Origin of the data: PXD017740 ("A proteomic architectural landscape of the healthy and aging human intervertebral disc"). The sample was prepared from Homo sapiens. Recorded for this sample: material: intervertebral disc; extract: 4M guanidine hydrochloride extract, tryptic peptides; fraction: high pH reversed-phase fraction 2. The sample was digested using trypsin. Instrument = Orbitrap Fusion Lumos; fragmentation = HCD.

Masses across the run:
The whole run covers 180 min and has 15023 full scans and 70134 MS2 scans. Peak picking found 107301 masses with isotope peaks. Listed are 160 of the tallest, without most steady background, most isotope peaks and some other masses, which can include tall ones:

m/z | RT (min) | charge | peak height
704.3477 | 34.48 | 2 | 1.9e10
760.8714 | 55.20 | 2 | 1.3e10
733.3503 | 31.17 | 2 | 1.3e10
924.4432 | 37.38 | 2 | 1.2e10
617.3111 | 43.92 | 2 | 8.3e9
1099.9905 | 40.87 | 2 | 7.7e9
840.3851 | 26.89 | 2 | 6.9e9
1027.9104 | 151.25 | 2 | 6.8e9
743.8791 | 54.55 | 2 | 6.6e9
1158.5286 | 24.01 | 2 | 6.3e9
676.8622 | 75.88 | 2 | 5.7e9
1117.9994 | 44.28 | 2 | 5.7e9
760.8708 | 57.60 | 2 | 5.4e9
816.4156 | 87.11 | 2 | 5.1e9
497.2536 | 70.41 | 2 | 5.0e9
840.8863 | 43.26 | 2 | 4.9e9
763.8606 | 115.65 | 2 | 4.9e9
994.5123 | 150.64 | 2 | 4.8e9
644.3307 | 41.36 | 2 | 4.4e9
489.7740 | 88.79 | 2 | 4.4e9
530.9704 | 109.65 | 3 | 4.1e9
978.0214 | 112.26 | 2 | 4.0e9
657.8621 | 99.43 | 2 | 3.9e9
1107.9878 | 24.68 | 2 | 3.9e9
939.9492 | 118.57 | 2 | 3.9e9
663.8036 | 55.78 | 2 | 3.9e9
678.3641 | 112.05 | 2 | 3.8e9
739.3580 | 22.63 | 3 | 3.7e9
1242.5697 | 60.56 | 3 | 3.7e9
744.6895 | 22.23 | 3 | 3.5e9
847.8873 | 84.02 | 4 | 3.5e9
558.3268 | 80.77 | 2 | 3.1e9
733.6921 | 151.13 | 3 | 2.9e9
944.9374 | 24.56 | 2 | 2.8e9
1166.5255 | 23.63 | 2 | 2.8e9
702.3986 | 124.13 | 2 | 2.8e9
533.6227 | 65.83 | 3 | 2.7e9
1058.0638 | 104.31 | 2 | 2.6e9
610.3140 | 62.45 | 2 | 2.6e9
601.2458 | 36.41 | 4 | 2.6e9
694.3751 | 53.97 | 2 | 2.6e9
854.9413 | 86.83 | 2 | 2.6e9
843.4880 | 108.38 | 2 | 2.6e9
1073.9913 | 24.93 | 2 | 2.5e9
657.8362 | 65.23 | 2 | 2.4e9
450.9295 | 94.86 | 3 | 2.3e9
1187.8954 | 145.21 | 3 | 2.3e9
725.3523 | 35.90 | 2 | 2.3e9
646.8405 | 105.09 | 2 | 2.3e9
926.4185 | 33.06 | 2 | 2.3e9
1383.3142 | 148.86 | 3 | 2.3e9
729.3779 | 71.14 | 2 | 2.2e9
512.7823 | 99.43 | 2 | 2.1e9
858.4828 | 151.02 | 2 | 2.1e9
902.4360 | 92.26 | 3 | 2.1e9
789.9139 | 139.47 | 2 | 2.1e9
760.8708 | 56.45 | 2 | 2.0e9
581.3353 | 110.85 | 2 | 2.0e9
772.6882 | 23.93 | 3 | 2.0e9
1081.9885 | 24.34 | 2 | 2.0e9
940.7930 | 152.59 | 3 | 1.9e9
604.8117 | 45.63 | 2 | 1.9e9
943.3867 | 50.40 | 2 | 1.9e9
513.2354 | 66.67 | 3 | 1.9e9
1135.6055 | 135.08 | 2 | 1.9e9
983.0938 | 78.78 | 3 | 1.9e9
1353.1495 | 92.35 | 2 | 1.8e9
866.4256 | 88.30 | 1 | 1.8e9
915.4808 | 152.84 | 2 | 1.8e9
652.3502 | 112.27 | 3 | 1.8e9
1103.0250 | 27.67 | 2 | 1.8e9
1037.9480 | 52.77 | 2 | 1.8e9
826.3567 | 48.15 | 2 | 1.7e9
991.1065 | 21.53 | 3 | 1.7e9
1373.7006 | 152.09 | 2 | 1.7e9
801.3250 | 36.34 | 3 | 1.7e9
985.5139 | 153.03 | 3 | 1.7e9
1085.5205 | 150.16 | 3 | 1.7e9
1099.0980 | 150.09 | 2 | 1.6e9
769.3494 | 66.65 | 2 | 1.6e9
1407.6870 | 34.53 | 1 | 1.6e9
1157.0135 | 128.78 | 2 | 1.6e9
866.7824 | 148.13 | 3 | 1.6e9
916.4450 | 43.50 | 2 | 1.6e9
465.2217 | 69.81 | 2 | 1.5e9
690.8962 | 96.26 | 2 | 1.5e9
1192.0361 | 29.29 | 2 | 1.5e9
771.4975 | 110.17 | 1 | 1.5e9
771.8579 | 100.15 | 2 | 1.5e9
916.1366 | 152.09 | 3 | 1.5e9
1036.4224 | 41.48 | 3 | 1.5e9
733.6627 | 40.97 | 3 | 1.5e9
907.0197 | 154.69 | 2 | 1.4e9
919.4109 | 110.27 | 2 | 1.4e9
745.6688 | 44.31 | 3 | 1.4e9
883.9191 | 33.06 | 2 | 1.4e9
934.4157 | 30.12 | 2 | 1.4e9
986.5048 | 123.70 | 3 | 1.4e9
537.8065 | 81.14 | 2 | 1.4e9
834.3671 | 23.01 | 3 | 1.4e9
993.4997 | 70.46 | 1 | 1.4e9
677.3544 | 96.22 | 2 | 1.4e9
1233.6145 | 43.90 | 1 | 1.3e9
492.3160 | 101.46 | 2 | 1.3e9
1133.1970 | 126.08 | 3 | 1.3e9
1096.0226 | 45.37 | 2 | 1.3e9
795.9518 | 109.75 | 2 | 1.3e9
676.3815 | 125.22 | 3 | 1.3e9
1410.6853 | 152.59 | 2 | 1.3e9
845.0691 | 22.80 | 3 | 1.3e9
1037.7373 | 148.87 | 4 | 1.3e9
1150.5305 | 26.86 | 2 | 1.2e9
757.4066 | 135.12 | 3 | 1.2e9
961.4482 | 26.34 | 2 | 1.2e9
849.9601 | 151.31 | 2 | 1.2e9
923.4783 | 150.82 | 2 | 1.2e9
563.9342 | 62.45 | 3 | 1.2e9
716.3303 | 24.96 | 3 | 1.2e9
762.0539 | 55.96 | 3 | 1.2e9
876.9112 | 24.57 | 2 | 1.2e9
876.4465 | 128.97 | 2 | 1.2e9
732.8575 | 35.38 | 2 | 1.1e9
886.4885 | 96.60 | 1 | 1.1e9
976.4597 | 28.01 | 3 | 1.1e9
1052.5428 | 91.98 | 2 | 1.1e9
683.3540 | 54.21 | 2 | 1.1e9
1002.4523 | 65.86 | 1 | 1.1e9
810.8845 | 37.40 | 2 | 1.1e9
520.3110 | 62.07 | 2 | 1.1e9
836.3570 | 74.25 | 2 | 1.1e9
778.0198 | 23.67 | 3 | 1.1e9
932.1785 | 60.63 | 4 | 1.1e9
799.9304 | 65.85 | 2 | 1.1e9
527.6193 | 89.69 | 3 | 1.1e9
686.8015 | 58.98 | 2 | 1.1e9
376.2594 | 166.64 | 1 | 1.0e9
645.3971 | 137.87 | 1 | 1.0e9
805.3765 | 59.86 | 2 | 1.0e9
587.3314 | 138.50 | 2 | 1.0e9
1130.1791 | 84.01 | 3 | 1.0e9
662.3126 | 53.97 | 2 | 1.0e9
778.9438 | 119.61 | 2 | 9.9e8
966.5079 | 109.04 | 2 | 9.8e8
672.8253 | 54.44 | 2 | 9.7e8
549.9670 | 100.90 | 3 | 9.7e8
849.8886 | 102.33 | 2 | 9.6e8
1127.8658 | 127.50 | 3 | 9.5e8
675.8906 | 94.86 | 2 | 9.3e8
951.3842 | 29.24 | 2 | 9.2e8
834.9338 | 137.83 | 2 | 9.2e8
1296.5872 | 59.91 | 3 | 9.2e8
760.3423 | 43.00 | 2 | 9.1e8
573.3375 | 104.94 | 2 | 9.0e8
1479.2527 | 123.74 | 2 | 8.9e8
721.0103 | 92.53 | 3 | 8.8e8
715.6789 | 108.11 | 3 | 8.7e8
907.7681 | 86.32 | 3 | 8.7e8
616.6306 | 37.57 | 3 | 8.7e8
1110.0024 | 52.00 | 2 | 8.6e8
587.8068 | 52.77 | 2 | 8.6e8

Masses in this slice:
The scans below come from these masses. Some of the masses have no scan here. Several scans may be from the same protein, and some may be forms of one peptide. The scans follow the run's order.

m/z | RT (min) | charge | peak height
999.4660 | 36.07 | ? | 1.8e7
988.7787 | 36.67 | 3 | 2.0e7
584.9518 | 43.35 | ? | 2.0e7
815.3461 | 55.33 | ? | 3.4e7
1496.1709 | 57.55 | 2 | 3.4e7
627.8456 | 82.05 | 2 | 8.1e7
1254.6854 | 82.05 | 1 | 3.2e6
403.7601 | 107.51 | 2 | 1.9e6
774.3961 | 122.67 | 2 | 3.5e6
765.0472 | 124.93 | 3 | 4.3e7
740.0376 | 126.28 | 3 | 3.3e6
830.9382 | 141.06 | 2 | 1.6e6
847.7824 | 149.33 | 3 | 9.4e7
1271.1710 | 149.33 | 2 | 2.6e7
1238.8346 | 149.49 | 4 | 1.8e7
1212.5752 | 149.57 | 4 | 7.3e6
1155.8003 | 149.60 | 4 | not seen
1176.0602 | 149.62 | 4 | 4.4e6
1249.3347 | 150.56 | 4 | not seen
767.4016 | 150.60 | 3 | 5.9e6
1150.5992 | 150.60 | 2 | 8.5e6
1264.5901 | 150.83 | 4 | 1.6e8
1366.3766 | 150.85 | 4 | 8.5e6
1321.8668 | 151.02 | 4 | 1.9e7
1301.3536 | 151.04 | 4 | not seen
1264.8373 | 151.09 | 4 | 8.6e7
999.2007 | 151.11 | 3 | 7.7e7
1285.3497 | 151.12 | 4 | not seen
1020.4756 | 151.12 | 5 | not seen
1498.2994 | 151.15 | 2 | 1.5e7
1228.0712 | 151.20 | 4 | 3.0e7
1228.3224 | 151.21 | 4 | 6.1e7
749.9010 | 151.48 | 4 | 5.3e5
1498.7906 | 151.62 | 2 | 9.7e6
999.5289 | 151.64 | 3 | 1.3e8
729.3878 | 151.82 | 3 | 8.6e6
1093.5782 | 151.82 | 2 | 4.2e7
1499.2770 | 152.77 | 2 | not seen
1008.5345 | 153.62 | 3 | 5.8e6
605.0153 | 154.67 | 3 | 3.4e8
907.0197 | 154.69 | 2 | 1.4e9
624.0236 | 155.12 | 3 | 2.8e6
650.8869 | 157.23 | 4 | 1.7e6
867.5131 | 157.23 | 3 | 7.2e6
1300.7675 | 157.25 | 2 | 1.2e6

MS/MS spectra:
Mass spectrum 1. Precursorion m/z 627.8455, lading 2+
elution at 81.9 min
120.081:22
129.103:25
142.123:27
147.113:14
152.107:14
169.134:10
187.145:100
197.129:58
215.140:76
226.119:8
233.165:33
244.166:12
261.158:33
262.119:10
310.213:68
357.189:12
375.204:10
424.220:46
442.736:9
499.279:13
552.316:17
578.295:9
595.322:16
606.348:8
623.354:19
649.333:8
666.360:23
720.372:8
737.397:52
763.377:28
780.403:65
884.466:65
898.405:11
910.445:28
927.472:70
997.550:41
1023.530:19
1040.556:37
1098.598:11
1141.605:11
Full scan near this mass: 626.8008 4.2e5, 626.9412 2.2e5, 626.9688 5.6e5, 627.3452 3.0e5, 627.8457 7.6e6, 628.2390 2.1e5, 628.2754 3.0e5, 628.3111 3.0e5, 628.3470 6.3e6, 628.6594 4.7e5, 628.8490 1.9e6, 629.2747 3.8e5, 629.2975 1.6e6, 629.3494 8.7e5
Peak identities: y1 (147.113) | y2 (261.158) | y3 (424.220) | y4 (595.322) | y5 (666.360) | y6 (780.403) | y7 (927.472) | y8 (1040.556) | y9 (1141.605) | b2 (215.140) | y1-H2O (129.103) | y4-NH3 (578.295) | y5-NH3 (649.333) | y6-NH3 (763.377) | y7-NH3 (910.445) | y8-NH3 (1023.530) | b2-H2O (197.129) | b3-H2O (310.213) | a2 (187.145) | internal FN (262.119) | internal NAK[+43.0058] (357.189) | internal LFN (375.204) | immonium F (120.081)
Potential peptides:
1) LTLFNAK[+43.0058]YNK 90%
Protein: Mimecan (OGN, P20774)

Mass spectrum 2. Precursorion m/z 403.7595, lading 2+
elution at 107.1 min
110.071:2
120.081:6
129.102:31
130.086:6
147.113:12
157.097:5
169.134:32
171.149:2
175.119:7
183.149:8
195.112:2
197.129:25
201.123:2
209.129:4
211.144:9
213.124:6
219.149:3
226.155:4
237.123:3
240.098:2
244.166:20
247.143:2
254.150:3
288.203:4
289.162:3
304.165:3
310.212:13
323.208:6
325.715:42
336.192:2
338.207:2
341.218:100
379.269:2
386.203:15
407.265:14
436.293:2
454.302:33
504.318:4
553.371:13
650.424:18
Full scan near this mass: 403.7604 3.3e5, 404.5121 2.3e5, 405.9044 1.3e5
Peak identities: y1 (147.113) | y2 (244.166) | y3 (341.218) | y4 (454.302) | y5 (553.371) | y6 (650.424) | y6²⁺ (325.715) | b1 (157.097) | b2 (254.150) | y1-NH3 (130.086) | y3-H2O (323.208) | y4-H2O (436.293) | a1 (129.102) | a2 (226.155) | internal PV-CO (169.134) | internal LP-CO (183.149) | internal PP (195.112) | internal PV (197.129) | internal LP (211.144) | internal PVL (310.212) | internal PVLP (407.265) | internal PVLPP (504.318)
Potential peptides:
1) [+43.0058]-LPVLPPK 90%
Protein: Mimecan (OGN, P20774)

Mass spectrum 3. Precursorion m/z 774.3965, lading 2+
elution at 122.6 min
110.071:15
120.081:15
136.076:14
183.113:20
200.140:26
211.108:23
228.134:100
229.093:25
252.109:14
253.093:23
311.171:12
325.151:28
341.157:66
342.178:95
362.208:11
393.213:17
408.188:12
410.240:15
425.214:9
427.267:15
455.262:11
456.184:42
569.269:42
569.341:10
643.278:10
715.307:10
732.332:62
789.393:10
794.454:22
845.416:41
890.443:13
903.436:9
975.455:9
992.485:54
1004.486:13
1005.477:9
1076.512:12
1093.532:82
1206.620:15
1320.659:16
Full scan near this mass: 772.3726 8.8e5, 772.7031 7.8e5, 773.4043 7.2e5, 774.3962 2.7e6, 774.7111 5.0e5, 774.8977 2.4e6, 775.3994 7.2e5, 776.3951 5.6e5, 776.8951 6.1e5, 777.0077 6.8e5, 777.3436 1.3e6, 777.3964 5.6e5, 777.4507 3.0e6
Peak identities: y3 (341.157) | y4 (456.184) | y5 (569.269) | y6 (732.332) | y7 (845.416) | y8 (992.485) | y9 (1093.532) | y10 (1206.620) | y11 (1320.659) | b2 (228.134) | b3 (342.178) | b4 (455.262) | y6-NH3 (715.307) | y8-NH3 (975.455) | y9-NH3 (1076.512) | b2-NH3 (211.108) | b3-NH3 (325.151) | a2 (200.140) | a4 (427.267) | internal NN (229.093) | internal HN (252.109) | internal DH (253.093) | internal LTF (362.208) | immonium H (110.071) | immonium F (120.081) | immonium Y (136.076)
Potential peptides:
1) LNNLTFLYLDHNA 99%
Protein: Mimecan (OGN, P20774)

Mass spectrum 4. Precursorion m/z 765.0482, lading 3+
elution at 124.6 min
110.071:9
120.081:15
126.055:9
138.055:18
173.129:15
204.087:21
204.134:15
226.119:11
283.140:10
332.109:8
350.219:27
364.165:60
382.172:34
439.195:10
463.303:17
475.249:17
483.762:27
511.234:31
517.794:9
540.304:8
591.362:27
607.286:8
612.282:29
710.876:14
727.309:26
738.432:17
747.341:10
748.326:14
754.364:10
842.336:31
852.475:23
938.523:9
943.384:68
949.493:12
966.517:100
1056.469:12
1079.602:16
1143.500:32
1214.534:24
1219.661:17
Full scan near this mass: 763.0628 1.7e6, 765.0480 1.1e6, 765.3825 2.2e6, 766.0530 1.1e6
Peak identities: -
Potential peptides: unassigned

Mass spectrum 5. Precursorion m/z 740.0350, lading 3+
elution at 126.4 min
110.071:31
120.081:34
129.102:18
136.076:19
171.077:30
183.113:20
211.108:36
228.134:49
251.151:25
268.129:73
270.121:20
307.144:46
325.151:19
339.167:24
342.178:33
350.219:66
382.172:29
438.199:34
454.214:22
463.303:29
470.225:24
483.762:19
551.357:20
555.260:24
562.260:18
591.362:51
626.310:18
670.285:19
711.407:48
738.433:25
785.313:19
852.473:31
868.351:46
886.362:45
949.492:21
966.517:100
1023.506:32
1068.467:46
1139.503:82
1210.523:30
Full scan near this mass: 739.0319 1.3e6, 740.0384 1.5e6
Peak identities: y2 (307.144) | y3 (454.214) | y4 (555.260) | y5 (670.285) | y6 (785.313) | y7 (886.362) | y9 (1068.467) | y10 (1139.503) | b3 (350.219) | b4 (463.303) | b5 (591.362) | b6 (738.433) | b7 (852.473) | b8 (966.517) | b8²⁺ (483.762) | y1-H2O (129.102) | y7-H2O (868.351) | b8-NH3 (949.492) | internal S[-18.0106]I (183.113) | internal NI (228.134) | internal IH (251.151) | internal NNI (342.178) | immonium H (110.071) | immonium F (120.081)
Potential peptides:
1) VIHLQFNNIAS[-18.0106]ITDDTFC[+57.0215]K 60%
2) VIHLQFNNIASIT[-18.0106]DDTFC[+57.0215]K 30%
3) other 10%
The peaks do not settle the modification site.
Protein: Mimecan (OGN, P20774)

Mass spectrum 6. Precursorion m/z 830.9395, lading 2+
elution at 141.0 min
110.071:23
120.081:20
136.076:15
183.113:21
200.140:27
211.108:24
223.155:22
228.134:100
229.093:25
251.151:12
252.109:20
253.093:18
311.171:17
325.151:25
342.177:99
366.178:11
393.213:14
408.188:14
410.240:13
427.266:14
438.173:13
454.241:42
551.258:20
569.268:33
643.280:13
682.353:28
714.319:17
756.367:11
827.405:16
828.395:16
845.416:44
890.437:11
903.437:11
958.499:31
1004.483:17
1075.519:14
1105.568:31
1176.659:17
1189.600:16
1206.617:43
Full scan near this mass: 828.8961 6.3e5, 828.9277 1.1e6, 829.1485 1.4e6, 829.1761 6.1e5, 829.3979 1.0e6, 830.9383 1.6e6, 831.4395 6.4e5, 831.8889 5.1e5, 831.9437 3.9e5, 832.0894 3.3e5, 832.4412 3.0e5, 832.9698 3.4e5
Compared with scan 3, this peptide measures about 113.09 Da heavier. Recurring here: scan 3's b2 and b3. Shifted by that mass: that scan's y3 to 454.241 (y4 here), y4 to 569.268 (y5 here), y5 to 682.353 (y6 here), y6 to 845.416 (y7 here), y7 to 958.499 (y8 here).
Peak identities: y4 (454.241) | y5 (569.268) | y6 (682.353) | y7 (845.416) | y8 (958.499) | y9 (1105.568) | y10 (1206.617) | b2 (228.134) | b3 (342.177) | y5-H2O (551.258) | y7-H2O (827.405) | y7-NH3 (828.395) | b2-NH3 (211.108) | b3-NH3 (325.151) | a2 (200.140) | internal NN (229.093) | internal HN (252.109) | internal DH (253.093) | internal LDH (366.178) | internal DHNA (438.173) | immonium H (110.071) | immonium F (120.081) | immonium Y (136.076)
Potential peptides:
1) LNNLTFLYLDHNAL 99%
Protein: Mimecan (OGN, P20774)

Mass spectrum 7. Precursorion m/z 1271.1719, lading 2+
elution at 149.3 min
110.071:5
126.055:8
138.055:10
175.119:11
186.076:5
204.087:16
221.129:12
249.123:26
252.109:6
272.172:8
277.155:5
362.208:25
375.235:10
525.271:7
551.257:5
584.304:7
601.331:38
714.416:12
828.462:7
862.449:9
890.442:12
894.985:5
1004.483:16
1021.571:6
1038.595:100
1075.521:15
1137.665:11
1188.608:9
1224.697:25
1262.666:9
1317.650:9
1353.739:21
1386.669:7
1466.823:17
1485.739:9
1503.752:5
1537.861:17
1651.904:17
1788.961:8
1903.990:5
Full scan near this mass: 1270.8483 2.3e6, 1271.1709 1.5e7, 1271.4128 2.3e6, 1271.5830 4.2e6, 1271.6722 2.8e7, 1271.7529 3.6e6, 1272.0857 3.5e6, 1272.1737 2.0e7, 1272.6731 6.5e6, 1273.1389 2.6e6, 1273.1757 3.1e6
Peak identities: y1 (175.119) | y3 (375.235) | y5 (601.331) | y6 (714.416) | y7 (828.462) | y9 (1038.595) | y10 (1137.665) | y11 (1224.697) | y12 (1353.739) | y13 (1466.823) | y14 (1537.861) | y15 (1651.904) | y16 (1788.961) | y16²⁺ (894.985) | y17 (1903.990) | b2 (249.123) | b3 (362.208) | b4 (525.271) | b7 (890.442) | b8 (1004.483) | b9 (1075.521) | b10 (1188.608) | b11 (1317.650) | b13 (1503.752) | y5-NH3 (584.304) | y9-NH3 (1021.571) | b12-H2O (1386.669) | b13-H2O (1485.739) | a2 (221.129) | a7 (862.449) | p-NH3²⁺ (1262.666) | internal HN (252.109) | internal LY (277.155) | immonium H (110.071)
Potential peptides:
1) TFLYLDHNALESVPLNLPESLR 99%
Protein: Mimecan (OGN, P20774)

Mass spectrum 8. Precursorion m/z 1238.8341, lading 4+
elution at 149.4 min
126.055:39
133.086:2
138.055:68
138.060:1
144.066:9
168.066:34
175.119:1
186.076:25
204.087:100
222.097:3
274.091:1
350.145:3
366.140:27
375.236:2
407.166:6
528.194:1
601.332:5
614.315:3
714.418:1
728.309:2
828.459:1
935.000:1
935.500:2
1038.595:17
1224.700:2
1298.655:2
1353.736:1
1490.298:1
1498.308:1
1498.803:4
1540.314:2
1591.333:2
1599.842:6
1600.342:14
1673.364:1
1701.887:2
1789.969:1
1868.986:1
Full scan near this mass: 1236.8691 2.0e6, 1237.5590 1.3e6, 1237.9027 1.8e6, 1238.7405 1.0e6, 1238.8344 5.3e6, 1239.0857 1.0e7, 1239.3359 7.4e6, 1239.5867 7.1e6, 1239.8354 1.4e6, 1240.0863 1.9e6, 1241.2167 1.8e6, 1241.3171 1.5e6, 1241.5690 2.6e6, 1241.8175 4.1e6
Peak identities: y1 (175.119) | y3 (375.236) | y5 (601.332) | y6 (714.418) | y7 (828.459) | y9 (1038.595) | y11 (1224.700) | y12 (1353.736) | HexNAc fragment oxonium (138.055) | HexNAc fragment oxonium (144.066) | HexNAc-2H2O oxonium (168.066) | HexNAc-H2O oxonium (186.076) | HexNAc oxonium (204.087) | HexHexNAc oxonium (366.140) | Hex2HexNAc oxonium (528.194) | Y0²⁺ (1498.308) | Y1²⁺ (1599.842) | Y0²⁺ 13C (1498.803) | Y1²⁺ 13C (1600.342)
Potential peptides:
1) LNNLTFLYLDHNALESVPLNLPESLR plus an N-glycan near 1956 Da; its composition is open, taking the precursor as the M+1 isotope peak 90%
Protein: Mimecan (OGN, P20774)

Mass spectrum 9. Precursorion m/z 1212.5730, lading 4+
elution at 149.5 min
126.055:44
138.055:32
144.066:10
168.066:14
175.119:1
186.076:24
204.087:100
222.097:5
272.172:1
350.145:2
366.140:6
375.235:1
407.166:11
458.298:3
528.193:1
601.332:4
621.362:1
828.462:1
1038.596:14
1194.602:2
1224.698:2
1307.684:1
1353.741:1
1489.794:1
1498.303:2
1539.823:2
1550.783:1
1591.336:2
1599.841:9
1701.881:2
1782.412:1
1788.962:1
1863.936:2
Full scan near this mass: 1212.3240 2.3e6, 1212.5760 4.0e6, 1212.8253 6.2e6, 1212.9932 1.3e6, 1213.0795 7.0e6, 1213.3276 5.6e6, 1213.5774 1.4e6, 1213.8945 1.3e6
Peak identities: y1 (175.119) | y3 (375.235) | y5 (601.332) | y7 (828.462) | y9 (1038.596) | y11 (1224.698) | y12 (1353.741) | y16 (1788.962) | HexNAc fragment oxonium (138.055) | HexNAc fragment oxonium (144.066) | HexNAc-2H2O oxonium (168.066) | HexNAc-H2O oxonium (186.076) | HexNAc oxonium (204.087) | HexHexNAc oxonium (366.140) | Hex2HexNAc oxonium (528.193) | Y0²⁺ (1498.303) | Y1²⁺ (1599.841) | Y3²⁺ (1782.412)
Potential peptides:
1) LNNLTFLYLDHNALESVPLNLPESLR carrying about 1851 Da of N-glycan of unsettled composition, taking the precursor as the M+1 isotope peak 90%
Protein: Mimecan (OGN, P20774)

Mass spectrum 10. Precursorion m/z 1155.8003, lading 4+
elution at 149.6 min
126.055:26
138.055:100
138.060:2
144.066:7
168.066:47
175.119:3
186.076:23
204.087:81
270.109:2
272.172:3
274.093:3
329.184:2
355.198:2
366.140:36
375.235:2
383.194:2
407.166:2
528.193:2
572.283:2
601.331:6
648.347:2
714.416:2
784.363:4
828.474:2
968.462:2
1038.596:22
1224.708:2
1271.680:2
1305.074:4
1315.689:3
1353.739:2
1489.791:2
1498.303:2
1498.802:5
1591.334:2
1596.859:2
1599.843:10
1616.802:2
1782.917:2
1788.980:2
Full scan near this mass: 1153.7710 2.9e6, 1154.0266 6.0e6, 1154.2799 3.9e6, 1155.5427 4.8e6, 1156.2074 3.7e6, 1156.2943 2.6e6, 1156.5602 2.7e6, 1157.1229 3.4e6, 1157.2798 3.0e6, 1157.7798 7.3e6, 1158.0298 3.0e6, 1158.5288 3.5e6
Peak identities: y1 (175.119) | y3 (375.235) | y5 (601.331) | y6 (714.416) | y9 (1038.596) | y11 (1224.708) | y12 (1353.739) | HexNAc fragment oxonium (138.055) | HexNAc fragment oxonium (144.066) | HexNAc-2H2O oxonium (168.066) | HexNAc-H2O oxonium (186.076) | HexNAc oxonium (204.087) | HexHexNAc oxonium (366.140) | Hex2HexNAc oxonium (528.193) | Y0²⁺ (1498.303) | Y1²⁺ (1599.843) | internal NLT (329.184) | Y0²⁺ 13C (1498.802)
Potential peptides:
1) LNN[+1622.5816]LTFLYLDHNALESVPLNLPESLR via the M+2 peak 90%
Protein: Mimecan (OGN, P20774)

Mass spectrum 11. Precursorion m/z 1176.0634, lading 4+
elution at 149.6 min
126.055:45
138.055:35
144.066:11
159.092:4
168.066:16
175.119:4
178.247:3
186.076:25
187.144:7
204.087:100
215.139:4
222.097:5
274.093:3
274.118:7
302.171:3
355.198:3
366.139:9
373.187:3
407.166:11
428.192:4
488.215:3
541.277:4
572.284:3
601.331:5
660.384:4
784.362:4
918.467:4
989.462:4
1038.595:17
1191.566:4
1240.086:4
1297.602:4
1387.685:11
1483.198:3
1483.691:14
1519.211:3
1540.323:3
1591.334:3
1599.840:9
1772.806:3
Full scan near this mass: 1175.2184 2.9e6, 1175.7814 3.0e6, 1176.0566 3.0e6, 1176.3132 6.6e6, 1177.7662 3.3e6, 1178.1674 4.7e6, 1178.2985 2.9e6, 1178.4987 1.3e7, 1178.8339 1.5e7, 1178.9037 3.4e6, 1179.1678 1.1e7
Peak identities: -
Potential peptides: no confident match

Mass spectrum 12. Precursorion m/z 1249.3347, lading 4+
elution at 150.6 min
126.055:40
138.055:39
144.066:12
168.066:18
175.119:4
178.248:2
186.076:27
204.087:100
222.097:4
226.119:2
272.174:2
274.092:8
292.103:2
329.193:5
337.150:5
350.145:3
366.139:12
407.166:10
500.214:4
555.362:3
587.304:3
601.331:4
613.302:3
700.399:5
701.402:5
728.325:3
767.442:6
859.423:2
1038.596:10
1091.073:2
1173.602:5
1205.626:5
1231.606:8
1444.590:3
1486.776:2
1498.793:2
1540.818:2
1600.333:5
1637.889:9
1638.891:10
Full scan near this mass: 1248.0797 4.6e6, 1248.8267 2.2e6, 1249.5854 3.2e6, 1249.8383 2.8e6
Peak identities: -
Potential peptides: no reliable match

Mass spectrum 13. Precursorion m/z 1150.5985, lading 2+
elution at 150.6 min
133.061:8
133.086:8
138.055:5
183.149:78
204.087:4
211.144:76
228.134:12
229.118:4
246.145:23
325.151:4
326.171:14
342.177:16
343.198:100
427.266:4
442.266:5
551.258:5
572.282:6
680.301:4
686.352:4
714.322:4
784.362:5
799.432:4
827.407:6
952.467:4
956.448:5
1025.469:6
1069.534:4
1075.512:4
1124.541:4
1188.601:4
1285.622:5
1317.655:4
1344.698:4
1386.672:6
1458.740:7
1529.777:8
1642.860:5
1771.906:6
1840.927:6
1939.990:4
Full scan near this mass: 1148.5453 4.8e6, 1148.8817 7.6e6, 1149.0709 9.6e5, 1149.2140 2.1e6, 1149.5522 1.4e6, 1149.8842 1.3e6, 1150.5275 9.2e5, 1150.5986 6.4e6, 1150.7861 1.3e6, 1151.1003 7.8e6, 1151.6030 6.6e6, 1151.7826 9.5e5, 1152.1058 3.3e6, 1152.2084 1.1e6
Peak identities: y1 (133.061) | y2 (246.145) | y3 (343.198) | y4 (442.266) | b2 (228.134) | b3 (342.177) | b11 (1344.698) | b12 (1458.740) | b13 (1529.777) | b14 (1642.860) | b15 (1771.906) | y2-NH3 (229.118) | y3-NH3 (326.171) | b3-NH3 (325.151) | b6-NH3 (686.352) | b7-NH3 (799.432) | b16-H2O (1840.927) | b17-H2O (1939.990) | internal PL-CO (183.149) | internal PL (211.144)
Potential peptides:
1) LNNLTFLYLDHNALESVPLN 99%
Protein: Mimecan (OGN, P20774)

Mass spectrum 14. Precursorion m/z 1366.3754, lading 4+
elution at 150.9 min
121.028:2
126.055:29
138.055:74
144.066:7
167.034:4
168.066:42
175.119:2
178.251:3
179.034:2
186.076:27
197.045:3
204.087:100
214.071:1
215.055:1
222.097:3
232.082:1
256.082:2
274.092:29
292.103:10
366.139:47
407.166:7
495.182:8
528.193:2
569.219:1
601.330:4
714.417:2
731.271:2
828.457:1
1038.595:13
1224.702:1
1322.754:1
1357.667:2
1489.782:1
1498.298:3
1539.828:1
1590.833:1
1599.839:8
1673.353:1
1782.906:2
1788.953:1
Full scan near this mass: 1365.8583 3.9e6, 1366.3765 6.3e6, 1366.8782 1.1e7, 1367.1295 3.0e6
Peak identities: y1 (175.119) | y5 (601.330) | y6 (714.417) | y7 (828.457) | y9 (1038.595) | y11 (1224.702) | y16 (1788.953) | HexNAc fragment oxonium (138.055) | HexNAc fragment oxonium (144.066) | HexNAc-2H2O oxonium (168.066) | HexNAc-H2O oxonium (186.076) | HexNAc oxonium (204.087) | HexHexNAc oxonium (366.139) | Hex2HexNAc oxonium (528.193) | Y0²⁺ (1498.298) | Y1²⁺ (1599.839)
Potential peptides:
1) LNNLTFLYLDHNALESVPLNLPESLR with an N-glycan of about 2467 Da, composition not settled 90%
Protein: Mimecan (OGN, P20774)

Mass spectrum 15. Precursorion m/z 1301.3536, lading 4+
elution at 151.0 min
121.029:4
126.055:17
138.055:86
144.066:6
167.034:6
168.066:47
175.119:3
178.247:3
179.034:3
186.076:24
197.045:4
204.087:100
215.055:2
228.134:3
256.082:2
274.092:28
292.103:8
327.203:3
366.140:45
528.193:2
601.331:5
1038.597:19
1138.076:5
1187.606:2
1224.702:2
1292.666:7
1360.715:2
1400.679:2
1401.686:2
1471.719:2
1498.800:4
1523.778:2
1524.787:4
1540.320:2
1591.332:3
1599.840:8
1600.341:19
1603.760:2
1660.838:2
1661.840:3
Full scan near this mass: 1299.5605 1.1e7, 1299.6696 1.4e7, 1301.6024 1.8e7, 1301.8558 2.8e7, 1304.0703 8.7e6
Peak identities: -
Potential peptides: none found

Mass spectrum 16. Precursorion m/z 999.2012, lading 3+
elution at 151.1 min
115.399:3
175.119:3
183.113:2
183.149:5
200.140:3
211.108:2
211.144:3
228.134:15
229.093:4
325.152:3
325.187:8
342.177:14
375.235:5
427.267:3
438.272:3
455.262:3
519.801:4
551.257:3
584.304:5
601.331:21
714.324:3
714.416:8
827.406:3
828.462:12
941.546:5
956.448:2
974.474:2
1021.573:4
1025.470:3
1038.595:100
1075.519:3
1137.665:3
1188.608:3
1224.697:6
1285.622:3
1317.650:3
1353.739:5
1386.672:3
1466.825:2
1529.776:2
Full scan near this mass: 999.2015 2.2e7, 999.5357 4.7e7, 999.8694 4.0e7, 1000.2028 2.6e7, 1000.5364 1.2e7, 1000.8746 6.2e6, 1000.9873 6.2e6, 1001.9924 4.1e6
Against scan 7, the neutral mass is about 454.25 Da heavier. The peaks in common include scan 7's y5, y6, y7, y9, y10, y11, y12 and y13. Shifted by that mass: that scan's b9 to 1529.776 (b13 here).
Peak identities: y1 (175.119) | y3 (375.235) | y5 (601.331) | y6 (714.416) | y7 (828.462) | y8 (941.546) | y9 (1038.595) | y9²⁺ (519.801) | y10 (1137.665) | y11 (1224.697) | y12 (1353.739) | y13 (1466.825) | b2 (228.134) | b3 (342.177) | b4 (455.262) | b13 (1529.776) | y5-NH3 (584.304) | y9-NH3 (1021.573) | b2-NH3 (211.108) | b3-NH3 (325.152) | a2 (200.140) | a4 (427.267) | internal PL-CO (183.149) | internal PL (211.144) | internal NN (229.093) | internal PLN (325.187) | internal PLNL (438.272)
Potential peptides:
1) LNNLTFLYLDHNALESVPLNLPESLR 99%
Protein: Mimecan (OGN, P20774)

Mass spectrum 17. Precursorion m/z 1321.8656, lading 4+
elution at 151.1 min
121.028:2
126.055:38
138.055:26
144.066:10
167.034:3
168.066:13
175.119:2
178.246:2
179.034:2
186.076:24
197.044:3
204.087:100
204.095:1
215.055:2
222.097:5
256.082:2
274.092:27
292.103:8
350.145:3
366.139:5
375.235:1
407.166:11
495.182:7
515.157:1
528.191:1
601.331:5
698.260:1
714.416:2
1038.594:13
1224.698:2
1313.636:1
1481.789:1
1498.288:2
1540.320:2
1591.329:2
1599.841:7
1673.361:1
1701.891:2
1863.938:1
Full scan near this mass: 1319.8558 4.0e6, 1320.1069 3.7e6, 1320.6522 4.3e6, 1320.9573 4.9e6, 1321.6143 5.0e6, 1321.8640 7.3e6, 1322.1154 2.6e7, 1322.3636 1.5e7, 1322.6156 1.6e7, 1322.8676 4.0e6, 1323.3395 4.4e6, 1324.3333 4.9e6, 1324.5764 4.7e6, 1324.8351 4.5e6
Peak identities: y1 (175.119) | y3 (375.235) | y5 (601.331) | y6 (714.416) | y9 (1038.594) | y11 (1224.698) | HexNAc fragment oxonium (138.055) | HexNAc fragment oxonium (144.066) | HexNAc-2H2O oxonium (168.066) | HexNAc-H2O oxonium (186.076) | HexNAc oxonium (204.087) | NeuAc-H2O oxonium (274.092) | NeuAc oxonium (292.103) | HexHexNAc oxonium (366.139) | Hex2HexNAc oxonium (528.191) | Y0²⁺ (1498.288) | Y1²⁺ (1599.841)
Potential peptides:
1) LNNLTFLYLDHNALESVPLNLPESLR plus an N-glycan near 2288 Da; its composition is open, taking the precursor as the M+1 isotope peak 90%
Protein: Mimecan (OGN, P20774)

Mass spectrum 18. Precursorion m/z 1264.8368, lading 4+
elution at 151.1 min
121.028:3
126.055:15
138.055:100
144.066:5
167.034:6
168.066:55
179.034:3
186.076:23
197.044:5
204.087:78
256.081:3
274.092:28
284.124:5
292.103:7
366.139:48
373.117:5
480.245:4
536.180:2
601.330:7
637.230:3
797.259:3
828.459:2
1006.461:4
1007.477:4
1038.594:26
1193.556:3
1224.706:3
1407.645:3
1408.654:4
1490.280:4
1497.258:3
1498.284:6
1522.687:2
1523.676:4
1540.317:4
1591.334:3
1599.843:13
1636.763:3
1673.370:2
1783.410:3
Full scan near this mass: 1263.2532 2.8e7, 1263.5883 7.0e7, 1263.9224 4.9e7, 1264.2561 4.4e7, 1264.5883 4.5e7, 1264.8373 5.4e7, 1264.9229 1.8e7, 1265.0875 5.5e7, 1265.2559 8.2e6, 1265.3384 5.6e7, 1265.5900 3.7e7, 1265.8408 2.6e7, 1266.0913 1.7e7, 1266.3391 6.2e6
Peak identities: -
Potential peptides: unassigned

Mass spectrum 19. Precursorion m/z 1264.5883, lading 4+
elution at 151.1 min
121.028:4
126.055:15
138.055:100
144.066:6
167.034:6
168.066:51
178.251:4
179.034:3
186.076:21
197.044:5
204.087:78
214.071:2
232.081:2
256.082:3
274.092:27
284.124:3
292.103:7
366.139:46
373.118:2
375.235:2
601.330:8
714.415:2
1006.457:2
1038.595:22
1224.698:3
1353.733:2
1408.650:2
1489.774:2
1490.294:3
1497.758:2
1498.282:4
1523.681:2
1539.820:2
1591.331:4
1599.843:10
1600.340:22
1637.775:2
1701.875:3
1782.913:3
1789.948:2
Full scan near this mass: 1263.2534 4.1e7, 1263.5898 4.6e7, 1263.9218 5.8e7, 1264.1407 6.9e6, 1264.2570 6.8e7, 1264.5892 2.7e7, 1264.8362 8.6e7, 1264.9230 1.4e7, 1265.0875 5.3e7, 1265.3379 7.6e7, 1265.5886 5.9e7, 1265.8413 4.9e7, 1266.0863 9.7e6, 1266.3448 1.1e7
Peak identities: -
Potential peptides: no confident match

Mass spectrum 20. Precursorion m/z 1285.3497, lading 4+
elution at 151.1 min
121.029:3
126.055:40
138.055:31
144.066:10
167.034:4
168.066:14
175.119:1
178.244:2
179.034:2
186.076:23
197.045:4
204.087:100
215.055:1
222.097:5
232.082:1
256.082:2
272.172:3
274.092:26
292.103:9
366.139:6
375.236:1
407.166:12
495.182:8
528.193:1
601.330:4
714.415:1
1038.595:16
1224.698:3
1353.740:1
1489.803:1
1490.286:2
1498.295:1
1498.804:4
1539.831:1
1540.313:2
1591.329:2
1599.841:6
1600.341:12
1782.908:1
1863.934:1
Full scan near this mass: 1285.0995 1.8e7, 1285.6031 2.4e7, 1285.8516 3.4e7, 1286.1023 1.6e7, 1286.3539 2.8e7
Peak identities: y1 (175.119) | y3 (375.236) | y5 (601.330) | y6 (714.415) | y9 (1038.595) | y11 (1224.698) | y12 (1353.740) | HexNAc fragment oxonium (138.055) | HexNAc fragment oxonium (144.066) | HexNAc-2H2O oxonium (168.066) | HexNAc-H2O oxonium (186.076) | HexNAc oxonium (204.087) | HexHexNAc oxonium (366.139) | Hex2HexNAc oxonium (528.193) | Y0²⁺ (1498.295) | Y1²⁺ (1599.841) | Y0²⁺ 13C (1498.804) | Y1²⁺ 13C (1600.341)
Potential peptides:
1) LNNLTFLYLDHNALESVPLNLPESLR carrying about 2143 Da of N-glycan of unsettled composition 90%
Protein: Mimecan (OGN, P20774)

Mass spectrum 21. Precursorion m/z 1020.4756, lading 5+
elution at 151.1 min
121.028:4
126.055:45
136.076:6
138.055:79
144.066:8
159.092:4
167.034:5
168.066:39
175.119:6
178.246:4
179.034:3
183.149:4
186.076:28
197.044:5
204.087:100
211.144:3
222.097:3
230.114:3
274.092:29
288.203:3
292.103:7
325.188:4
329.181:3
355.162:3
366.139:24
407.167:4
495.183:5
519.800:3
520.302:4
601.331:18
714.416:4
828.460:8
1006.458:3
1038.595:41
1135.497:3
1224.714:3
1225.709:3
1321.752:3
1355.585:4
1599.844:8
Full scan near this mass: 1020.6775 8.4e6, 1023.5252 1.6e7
Peak identities: -
Potential peptides: no reliable match

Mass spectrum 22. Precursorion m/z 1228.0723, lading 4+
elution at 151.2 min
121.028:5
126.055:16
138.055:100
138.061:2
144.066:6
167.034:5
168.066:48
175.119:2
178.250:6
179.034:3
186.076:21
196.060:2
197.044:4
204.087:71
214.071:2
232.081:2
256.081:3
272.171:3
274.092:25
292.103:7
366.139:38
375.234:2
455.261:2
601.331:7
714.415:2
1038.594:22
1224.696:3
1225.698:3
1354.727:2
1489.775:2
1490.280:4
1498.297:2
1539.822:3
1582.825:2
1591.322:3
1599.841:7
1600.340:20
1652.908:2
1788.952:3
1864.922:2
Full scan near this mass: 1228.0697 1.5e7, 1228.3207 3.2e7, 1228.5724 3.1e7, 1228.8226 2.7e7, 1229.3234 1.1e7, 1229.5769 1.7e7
Peak identities: y1 (175.119) | y3 (375.234) | y5 (601.331) | y6 (714.415) | y9 (1038.594) | y11 (1224.696) | y16 (1788.952) | b4 (455.261) | HexNAc fragment oxonium (138.055) | HexNAc fragment oxonium (144.066) | HexNAc-2H2O oxonium (168.066) | HexNAc-H2O oxonium (186.076) | HexNAc oxonium (204.087) | NeuAc-H2O oxonium (274.092) | NeuAc oxonium (292.103) | HexHexNAc oxonium (366.139) | Y0²⁺ (1498.297) | Y1²⁺ (1599.841) | y11 13C (1225.698) | Y1²⁺ 13C (1600.340)
Potential peptides:
1) LNN[+1913.6770]LTFLYLDHNALESVPLNLPESLR 90%
Protein: Mimecan (OGN, P20774)

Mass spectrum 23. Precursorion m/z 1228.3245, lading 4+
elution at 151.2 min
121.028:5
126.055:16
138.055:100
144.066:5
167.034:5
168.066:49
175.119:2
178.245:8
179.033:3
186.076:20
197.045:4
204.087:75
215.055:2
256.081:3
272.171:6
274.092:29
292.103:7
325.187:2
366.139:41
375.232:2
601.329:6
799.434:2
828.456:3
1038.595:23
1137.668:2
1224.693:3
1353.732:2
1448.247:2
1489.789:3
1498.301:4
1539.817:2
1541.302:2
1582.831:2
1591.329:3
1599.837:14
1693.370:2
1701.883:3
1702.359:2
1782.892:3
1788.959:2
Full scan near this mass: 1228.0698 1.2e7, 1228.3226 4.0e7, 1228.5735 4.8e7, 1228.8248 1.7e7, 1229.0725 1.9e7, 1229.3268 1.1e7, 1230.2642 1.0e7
Peak identities: y1 (175.119) | y3 (375.232) | y5 (601.329) | y7 (828.456) | y9 (1038.595) | y10 (1137.668) | y11 (1224.693) | y12 (1353.732) | y16 (1788.959) | b7-NH3 (799.434) | HexNAc fragment oxonium (138.055) | HexNAc fragment oxonium (144.066) | HexNAc-2H2O oxonium (168.066) | HexNAc-H2O oxonium (186.076) | HexNAc oxonium (204.087) | NeuAc-H2O oxonium (274.092) | NeuAc oxonium (292.103) | HexHexNAc oxonium (366.139) | Y0²⁺ (1498.301) | Y1²⁺ (1599.837) | internal PLN (325.187)
Potential peptides:
1) LNN[+1913.6770]LTFLYLDHNALESVPLNLPESLR via the M+1 peak 90%
Protein: Mimecan (OGN, P20774)

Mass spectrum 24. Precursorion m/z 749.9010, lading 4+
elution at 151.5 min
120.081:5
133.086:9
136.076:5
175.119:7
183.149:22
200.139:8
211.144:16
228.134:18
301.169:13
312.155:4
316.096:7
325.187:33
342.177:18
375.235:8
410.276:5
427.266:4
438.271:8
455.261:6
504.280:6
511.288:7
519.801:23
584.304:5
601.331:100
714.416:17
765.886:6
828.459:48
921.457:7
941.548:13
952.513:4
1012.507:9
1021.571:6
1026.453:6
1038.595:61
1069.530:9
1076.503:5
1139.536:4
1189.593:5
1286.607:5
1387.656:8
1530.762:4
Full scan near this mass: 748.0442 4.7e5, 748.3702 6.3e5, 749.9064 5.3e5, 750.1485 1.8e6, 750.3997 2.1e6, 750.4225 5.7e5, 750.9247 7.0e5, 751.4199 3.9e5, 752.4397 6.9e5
Against scan 16, this peptide measures about 0.99 Da heavier. The peaks in common include that scan's y1, y3, y5, y6, y7, y8, y9 and y9²⁺. Shifted by that mass: scan 16's b13 to 1530.762.
Peak identities: y1 (175.119) | y3 (375.235) | y4 (504.280) | y5 (601.331) | y5²⁺ (301.169) | y6 (714.416) | y7 (828.459) | y8 (941.548) | y9 (1038.595) | y9²⁺ (519.801) | b2 (228.134) | b3 (342.177) | b4 (455.261) | b13 (1530.762) | b13²⁺ (765.886) | y5-NH3 (584.304) | y9-NH3 (1021.571) | y9-NH3²⁺ (511.288) | b16-H2O²⁺ (921.457) | a2 (200.139) | a4 (427.266) | internal PL-CO (183.149) | internal PL (211.144) | internal PLN (325.187) | internal PLNL (438.271) | immonium F (120.081) | immonium Y (136.076)
Potential peptides:
1) LNNLTFLYLDHN[+0.9840]ALESVPLNLPESLR 60%
2) LNNLTFLYLDHNALESVPLNLPESLR via the M+1 peak 10%
3) other 30%
Either deamidation, or the instrument picked a heavier isotope.
Protein: Mimecan (OGN, P20774), if the peptide is right

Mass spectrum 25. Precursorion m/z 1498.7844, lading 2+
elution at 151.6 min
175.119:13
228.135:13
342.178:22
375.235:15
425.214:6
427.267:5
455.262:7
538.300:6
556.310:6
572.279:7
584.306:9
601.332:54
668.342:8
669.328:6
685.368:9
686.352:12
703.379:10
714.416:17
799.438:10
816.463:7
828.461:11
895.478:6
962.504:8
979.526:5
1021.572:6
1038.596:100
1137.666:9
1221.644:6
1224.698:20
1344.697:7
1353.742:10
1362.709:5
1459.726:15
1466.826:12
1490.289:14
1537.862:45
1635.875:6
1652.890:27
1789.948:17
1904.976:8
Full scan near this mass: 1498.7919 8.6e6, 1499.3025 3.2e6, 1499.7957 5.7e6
Relative to scan 16, the neutral mass is about 0.97 Da heavier. Recurring here: scan 16's y5, y6, y7, y9, y10, y11, y12 and y13.
Peak identities: y1 (175.119) | y3 (375.235) | y5 (601.332) | y6 (714.416) | y7 (828.461) | y9 (1038.596) | y10 (1137.666) | y11 (1224.698) | y12 (1353.742) | y13 (1466.826) | y14 (1537.862) | y15 (1652.890) | y16 (1789.948) | y16²⁺ (895.478) | y17 (1904.976) | b2 (228.135) | b3 (342.178) | b4 (455.262) | b5 (556.310) | b6 (703.379) | b7 (816.463) | b8 (979.526) | b11 (1344.697) | b12 (1459.726) | y5-NH3 (584.306) | y9-NH3 (1021.572) | y15-NH3 (1635.875) | b5-H2O (538.300) | b6-H2O (685.368) | b6-NH3 (686.352) | b7-NH3 (799.438) | b8-NH3 (962.504) | a4 (427.267) | p-NH3²⁺ (1490.289)
Potential peptides:
1) LNNLTFLYLDHN[+0.9840]ALESVPLNLPESLR 99%
Protein: Mimecan (OGN, P20774)

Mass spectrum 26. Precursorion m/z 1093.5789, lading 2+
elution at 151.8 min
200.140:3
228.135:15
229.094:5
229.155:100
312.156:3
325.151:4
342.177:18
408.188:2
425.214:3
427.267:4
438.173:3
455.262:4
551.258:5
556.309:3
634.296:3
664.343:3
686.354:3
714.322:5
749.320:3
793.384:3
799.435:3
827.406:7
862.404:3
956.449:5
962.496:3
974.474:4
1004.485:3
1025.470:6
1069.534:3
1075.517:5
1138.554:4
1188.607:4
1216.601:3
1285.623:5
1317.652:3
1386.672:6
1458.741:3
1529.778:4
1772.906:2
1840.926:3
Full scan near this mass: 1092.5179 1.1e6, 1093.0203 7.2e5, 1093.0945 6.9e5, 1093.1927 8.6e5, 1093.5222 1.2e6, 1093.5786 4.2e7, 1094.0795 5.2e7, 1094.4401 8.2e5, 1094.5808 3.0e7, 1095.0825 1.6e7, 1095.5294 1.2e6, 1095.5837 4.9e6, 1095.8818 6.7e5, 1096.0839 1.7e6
Against scan 13, this peptide measures about 114.04 Da lighter. Recurring here: that scan's b2, b3, b12 and b13. Moved by the same mass: scan 13's y3 to 229.155 (y2 here).
Peak identities: y2 (229.155) | b2 (228.135) | b3 (342.177) | b4 (455.262) | b5 (556.309) | b12 (1458.741) | b13 (1529.778) | b3-NH3 (325.151) | b6-NH3 (686.354) | b7-NH3 (799.435) | b8-NH3 (962.496) | b11-NH3²⁺ (664.343) | b16-H2O (1840.926) | a2 (200.140) | a4 (427.267) | internal NN (229.094) | internal DHNA (438.173)
Potential peptides:
1) LNNLTFLYLDHNALESVPL 90%
Protein: Mimecan (OGN, P20774)

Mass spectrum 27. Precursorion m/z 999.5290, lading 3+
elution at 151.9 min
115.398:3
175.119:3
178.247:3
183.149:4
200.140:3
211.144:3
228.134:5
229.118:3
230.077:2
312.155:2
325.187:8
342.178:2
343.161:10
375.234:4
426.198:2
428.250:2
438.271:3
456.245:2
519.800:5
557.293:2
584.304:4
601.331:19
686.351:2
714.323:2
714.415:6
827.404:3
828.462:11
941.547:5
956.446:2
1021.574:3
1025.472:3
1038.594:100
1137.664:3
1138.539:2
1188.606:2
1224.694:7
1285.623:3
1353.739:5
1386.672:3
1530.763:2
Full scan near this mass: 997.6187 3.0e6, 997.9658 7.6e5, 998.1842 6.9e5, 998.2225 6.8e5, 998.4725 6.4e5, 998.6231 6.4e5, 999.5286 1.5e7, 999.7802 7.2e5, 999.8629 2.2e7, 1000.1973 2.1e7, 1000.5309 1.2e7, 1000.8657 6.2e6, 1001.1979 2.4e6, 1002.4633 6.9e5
The same neutral mass as scan 25, in a different charge state and at about the same time. A modification may sit on another residue here, which would move the fragments between the two sites. Shared peaks include that scan's y3, y5, y6, y7, y9, y10, y11 and y12.
Peak identities: y1 (175.119) | y3 (375.234) | y5 (601.331) | y6 (714.415) | y7 (828.462) | y8 (941.547) | y9 (1038.594) | y9²⁺ (519.800) | y10 (1137.664) | y11 (1224.694) | y12 (1353.739) | b2 (228.134) | b3 (343.161) | b4 (456.245) | b5 (557.293) | b13 (1530.763) | y5-NH3 (584.304) | y9-NH3 (1021.574) | b6-H2O (686.351) | a2 (200.140) | a4 (428.250) | internal PL-CO (183.149) | internal PL (211.144) | internal N[+0.9840]L (229.118) | internal NN[+0.9840] (230.077) | internal PLN (325.187) | internal PLNL (438.271)
Potential peptides:
1) LNN[+0.9840]LTFLYLDHNALESVPLNLPESLR 65%
2) LN[+0.9840]NLTFLYLDHNALESVPLNLPESLR 30%
The peaks do not settle the modification site.
Protein: Mimecan (OGN, P20774)

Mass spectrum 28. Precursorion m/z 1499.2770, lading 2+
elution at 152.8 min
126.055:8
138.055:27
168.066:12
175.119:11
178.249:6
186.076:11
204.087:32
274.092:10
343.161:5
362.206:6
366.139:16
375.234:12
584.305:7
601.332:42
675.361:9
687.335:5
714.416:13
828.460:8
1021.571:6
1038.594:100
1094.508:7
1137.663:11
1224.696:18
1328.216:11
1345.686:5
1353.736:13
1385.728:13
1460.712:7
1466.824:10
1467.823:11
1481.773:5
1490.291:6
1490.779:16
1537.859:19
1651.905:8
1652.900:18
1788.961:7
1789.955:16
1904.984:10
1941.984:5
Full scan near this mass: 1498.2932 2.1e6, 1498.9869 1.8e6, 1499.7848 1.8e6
Relative to scan 25, this peptide measures about 0.99 Da heavier. Recurring here: scan 25's y10, y11, y12, y13, y14, y15, y16 and y17. Shifted by that mass: scan 25's b3 to 343.161, b11 to 1345.686, b12 to 1460.712.
Peak identities: y1 (175.119) | y3 (375.234) | y5 (601.332) | y6 (714.416) | y7 (828.460) | y9 (1038.594) | y10 (1137.663) | y11 (1224.696) | y12 (1353.736) | y13 (1466.824) | y14 (1537.859) | y15 (1652.900) | y16 (1789.955) | y17 (1904.984) | y23²⁺ (1328.216) | y24²⁺ (1385.728) | b3 (343.161) | b11 (1345.686) | b12 (1460.712) | y5-NH3 (584.305) | y9-NH3 (1021.571) | b6-NH3 (687.335) | b17-H2O (1941.984) | p-H2O²⁺ (1490.291) | p-NH3²⁺ (1490.779) | internal LTF (362.206) | y13 13C (1467.823)
Potential peptides:
1) LNN[+0.9840]LTFLYLDHN[+0.9840]ALESVPLNLPESLR 85%
2) LN[+0.9840]NLTFLYLDHN[+0.9840]ALESVPLNLPESLR 15%
The peaks do not settle the modification site.
Protein: Mimecan (OGN, P20774)

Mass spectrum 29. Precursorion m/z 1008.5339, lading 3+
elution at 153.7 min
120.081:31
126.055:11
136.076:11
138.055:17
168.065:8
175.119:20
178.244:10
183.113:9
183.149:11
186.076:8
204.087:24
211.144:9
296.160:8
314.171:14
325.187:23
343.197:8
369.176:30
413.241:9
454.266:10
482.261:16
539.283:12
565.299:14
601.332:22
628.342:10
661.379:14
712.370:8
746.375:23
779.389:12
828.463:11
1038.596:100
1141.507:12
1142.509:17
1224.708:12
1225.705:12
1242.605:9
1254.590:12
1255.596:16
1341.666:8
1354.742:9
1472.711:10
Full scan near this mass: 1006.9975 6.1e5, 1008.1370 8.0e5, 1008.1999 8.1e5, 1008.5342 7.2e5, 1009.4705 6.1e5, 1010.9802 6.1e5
Peak identities: y1 (175.119) | y5 (601.332) | y7 (828.463) | y9 (1038.596) | y11 (1224.708) | b13²⁺ (779.389) | internal ALE-H2O (296.160) | internal ALE (314.171) | internal PLN (325.187) | immonium F (120.081) | immonium Y (136.076) | y11 13C (1225.705)
Potential peptides:
1) [+27.9949]-LNNLTFLYLDHNALESVPLNLPESLR 25%
2) LNNLT[+27.9949]FLYLDHNALESVPLNLPESLR 10%
3) other 65%
The peaks do not settle the modification site.
Protein: Mimecan (OGN, P20774), if the peptide is right

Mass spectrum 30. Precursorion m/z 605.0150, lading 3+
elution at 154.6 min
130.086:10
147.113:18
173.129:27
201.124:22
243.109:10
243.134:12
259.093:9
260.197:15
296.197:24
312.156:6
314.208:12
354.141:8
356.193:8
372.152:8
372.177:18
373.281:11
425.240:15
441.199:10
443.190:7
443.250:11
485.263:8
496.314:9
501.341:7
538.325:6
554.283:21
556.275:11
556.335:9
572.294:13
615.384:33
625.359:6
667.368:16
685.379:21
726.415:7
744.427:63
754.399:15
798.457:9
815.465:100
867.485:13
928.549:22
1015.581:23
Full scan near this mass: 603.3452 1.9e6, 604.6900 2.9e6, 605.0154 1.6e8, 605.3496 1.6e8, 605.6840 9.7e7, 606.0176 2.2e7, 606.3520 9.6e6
Peak identities: y1 (147.113) | y2 (260.197) | y3 (373.281) | y4 (501.341) | y5 (615.384) | y6 (744.427) | y7 (815.465) | y8 (928.549) | y9 (1015.581) | b2 (201.124) | b3 (314.208) | b5 (556.335) | b6 (685.379) | b7 (798.457) | y1-NH3 (130.086) | y6-H2O (726.415) | b3-H2O (296.197) | b5-H2O (538.325) | b6-H2O (667.368) | b8-H2O (867.485) | a2 (173.129) | internal NQ (243.109) | internal LE (243.134) | internal EE (259.093) | internal ENQ-H2O (354.141) | internal NQL (356.193) | internal ENQ (372.152) | internal LEE (372.177) | internal AENQ (443.190) | internal SLLE (443.250) | internal LLEE (485.263)
Potential peptides:
1) LSLLEELSLAENQLLK 99%
Protein: Mimecan (OGN, P20774)

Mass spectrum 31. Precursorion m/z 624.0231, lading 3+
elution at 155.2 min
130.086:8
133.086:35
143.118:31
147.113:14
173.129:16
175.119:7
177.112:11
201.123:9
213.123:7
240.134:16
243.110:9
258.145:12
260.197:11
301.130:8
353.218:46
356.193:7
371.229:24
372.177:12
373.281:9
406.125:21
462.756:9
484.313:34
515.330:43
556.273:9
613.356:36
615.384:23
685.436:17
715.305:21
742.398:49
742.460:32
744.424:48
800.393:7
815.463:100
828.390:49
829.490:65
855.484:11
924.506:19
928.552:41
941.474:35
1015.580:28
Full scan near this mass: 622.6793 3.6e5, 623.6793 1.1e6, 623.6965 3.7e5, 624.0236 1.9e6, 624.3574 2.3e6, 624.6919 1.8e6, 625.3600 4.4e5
Relative to scan 30, the neutral mass is about 57.02 Da heavier. The peaks in common include scan 30's y1, y2, y3, y5, y6, y7, y8 and y9. Moved by the same mass: scan 30's b2 to 258.145, b3 to 371.229, b5 to 613.356, b6 to 742.398, b7 to 855.484.
Peak identities: y1 (147.113) | y2 (260.197) | y3 (373.281) | y5 (615.384) | y6 (744.424) | y7 (815.463) | y8 (928.552) | y9 (1015.580) | b2 (258.145) | b3 (371.229) | b4 (484.313) | b5 (613.356) | b6 (742.398) | b7 (855.484) | y1-NH3 (130.086) | b2-H2O (240.134) | b3-H2O (353.218) | b8-H2O (924.506) | a1 (143.118) | internal SL-CO (173.129) | internal SL (201.123) | internal NQ (243.110) | internal NQL (356.193) | internal LEE (372.177)
Potential peptides:
1) [+57.0215]-LSLLEELSLAENQLLK 70%
2) other 30%
Protein: Mimecan (OGN, P20774), if the peptide is right

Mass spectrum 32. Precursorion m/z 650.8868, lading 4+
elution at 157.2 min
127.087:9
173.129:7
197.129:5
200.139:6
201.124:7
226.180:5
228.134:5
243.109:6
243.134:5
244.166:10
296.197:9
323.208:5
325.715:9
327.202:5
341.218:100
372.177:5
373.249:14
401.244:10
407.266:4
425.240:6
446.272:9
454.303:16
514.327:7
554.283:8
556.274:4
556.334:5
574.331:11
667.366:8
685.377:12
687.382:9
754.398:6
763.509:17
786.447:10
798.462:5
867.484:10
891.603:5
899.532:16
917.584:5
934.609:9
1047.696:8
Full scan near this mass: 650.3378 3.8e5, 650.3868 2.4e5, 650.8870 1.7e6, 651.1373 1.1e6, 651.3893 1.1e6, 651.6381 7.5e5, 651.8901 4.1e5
Relative to scan 2, the neutral mass is about 1794.01 Da heavier. The peaks in common include that scan's y2, y3, y4 and y6²⁺.
Peak identities: y2 (244.166) | y3 (341.218) | y4 (454.303) | y6²⁺ (325.715) | y7 (763.509) | y8 (934.609) | y9 (1047.696) | b2 (201.124) | b5 (556.334) | b6 (685.377) | b7 (798.462) | y3-H2O (323.208) | y8-NH3 (917.584) | b3-H2O (296.197) | b6-H2O (667.366) | b8-H2O (867.484) | a2 (173.129) | internal PV (197.129) | internal NQ (243.109) | internal LE (243.134) | internal LEE (372.177) | internal PVLP (407.266)
Potential peptides:
1) LSLLEELSLAENQLLK[+43.0058]LPVLPPK 90%
Protein: Mimecan (OGN, P20774)

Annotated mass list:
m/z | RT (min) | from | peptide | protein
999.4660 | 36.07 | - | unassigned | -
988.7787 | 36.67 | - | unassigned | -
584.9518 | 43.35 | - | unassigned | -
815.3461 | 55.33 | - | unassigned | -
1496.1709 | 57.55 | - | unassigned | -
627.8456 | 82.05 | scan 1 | LTLFNAK[+43.0058]YNK | OGN
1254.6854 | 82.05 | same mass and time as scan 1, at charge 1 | LTLFNAK[+43.0058]YNK | OGN
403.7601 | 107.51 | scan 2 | [+43.0058]-LPVLPPK | OGN
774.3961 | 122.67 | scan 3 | LNNLTFLYLDHNA | OGN
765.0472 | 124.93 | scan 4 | unassigned | -
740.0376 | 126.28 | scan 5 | VIHLQFNNIAS[-18.0106]ITDDTFC[+57.0215]K (site uncertain) | OGN
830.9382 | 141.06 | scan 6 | LNNLTFLYLDHNAL | OGN
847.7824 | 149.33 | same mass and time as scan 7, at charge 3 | TFLYLDHNALESVPLNLPESLR | OGN
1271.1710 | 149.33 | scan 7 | TFLYLDHNALESVPLNLPESLR | OGN
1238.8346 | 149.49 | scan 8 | LNNLTFLYLDHNALESVPLNLPESLR with an N-glycan of about 1956 Da, composition not settled, taking the precursor as the M+1 isotope peak | OGN
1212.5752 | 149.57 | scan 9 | LNNLTFLYLDHNALESVPLNLPESLR with an N-glycan of about 1851 Da, composition not settled, taking the precursor as the M+1 isotope peak | OGN
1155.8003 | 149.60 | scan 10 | LNN[+1622.5816]LTFLYLDHNALESVPLNLPESLR via the M+2 peak | OGN
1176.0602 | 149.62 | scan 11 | unassigned | -
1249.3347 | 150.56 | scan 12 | unassigned | -
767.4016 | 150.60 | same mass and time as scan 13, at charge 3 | LNNLTFLYLDHNALESVPLN | OGN
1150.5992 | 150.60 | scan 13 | LNNLTFLYLDHNALESVPLN | OGN
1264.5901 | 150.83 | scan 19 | unassigned | -
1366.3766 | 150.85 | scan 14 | LNNLTFLYLDHNALESVPLNLPESLR carrying about 2467 Da of N-glycan of unsettled composition | OGN
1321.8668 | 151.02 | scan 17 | LNNLTFLYLDHNALESVPLNLPESLR, glycosylated (about 2288 Da of glycan, composition uncertain), taking the precursor as the M+1 isotope peak | OGN
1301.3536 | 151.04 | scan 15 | unassigned | -
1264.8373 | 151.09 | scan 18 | unassigned | -
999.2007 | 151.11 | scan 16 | LNNLTFLYLDHNALESVPLNLPESLR | OGN
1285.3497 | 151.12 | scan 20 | LNNLTFLYLDHNALESVPLNLPESLR carrying about 2143 Da of N-glycan of unsettled composition | OGN
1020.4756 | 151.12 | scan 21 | unassigned | -
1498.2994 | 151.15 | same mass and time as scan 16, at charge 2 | LNNLTFLYLDHNALESVPLNLPESLR | OGN
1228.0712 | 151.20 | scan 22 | LNN[+1913.6770]LTFLYLDHNALESVPLNLPESLR | OGN
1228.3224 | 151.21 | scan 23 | LNN[+1913.6770]LTFLYLDHNALESVPLNLPESLR via the M+1 peak | OGN
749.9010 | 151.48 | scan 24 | LNNLTFLYLDHN[+0.9840]ALESVPLNLPESLR (uncertain) | OGN, if the peptide is right
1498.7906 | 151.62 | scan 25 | LNNLTFLYLDHN[+0.9840]ALESVPLNLPESLR | OGN
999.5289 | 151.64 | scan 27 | LNN[+0.9840]LTFLYLDHNALESVPLNLPESLR (site uncertain) | OGN
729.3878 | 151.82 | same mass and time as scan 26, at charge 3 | LNNLTFLYLDHNALESVPL | OGN
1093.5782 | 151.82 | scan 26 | LNNLTFLYLDHNALESVPL | OGN
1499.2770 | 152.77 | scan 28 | LNN[+0.9840]LTFLYLDHN[+0.9840]ALESVPLNLPESLR (site uncertain) | OGN
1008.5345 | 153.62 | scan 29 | [+27.9949]-LNNLTFLYLDHNALESVPLNLPESLR (only a guess) | OGN, if the peptide is right
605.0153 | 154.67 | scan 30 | LSLLEELSLAENQLLK | OGN
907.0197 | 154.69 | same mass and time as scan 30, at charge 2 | LSLLEELSLAENQLLK | OGN
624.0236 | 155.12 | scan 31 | [+57.0215]-LSLLEELSLAENQLLK (uncertain) | OGN, if the peptide is right
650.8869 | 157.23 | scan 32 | LSLLEELSLAENQLLK[+43.0058]LPVLPPK | OGN
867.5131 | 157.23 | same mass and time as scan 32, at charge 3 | LSLLEELSLAENQLLK[+43.0058]LPVLPPK | OGN
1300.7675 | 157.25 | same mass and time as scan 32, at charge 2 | LSLLEELSLAENQLLK[+43.0058]LPVLPPK | OGN

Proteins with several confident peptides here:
- Scans 1, 2, 3, 5, 6, 7, 8, 9, 10, 13, 14, 16, 17, 20, 22, 23, 25, 26, 27, 28, 30 and 32: 11 peptides of Mimecan (OGN, P20774). These scans cover residues 166-198 and 212-256 of its 298 residues. Scans 24, 29 and 31 may belong here too.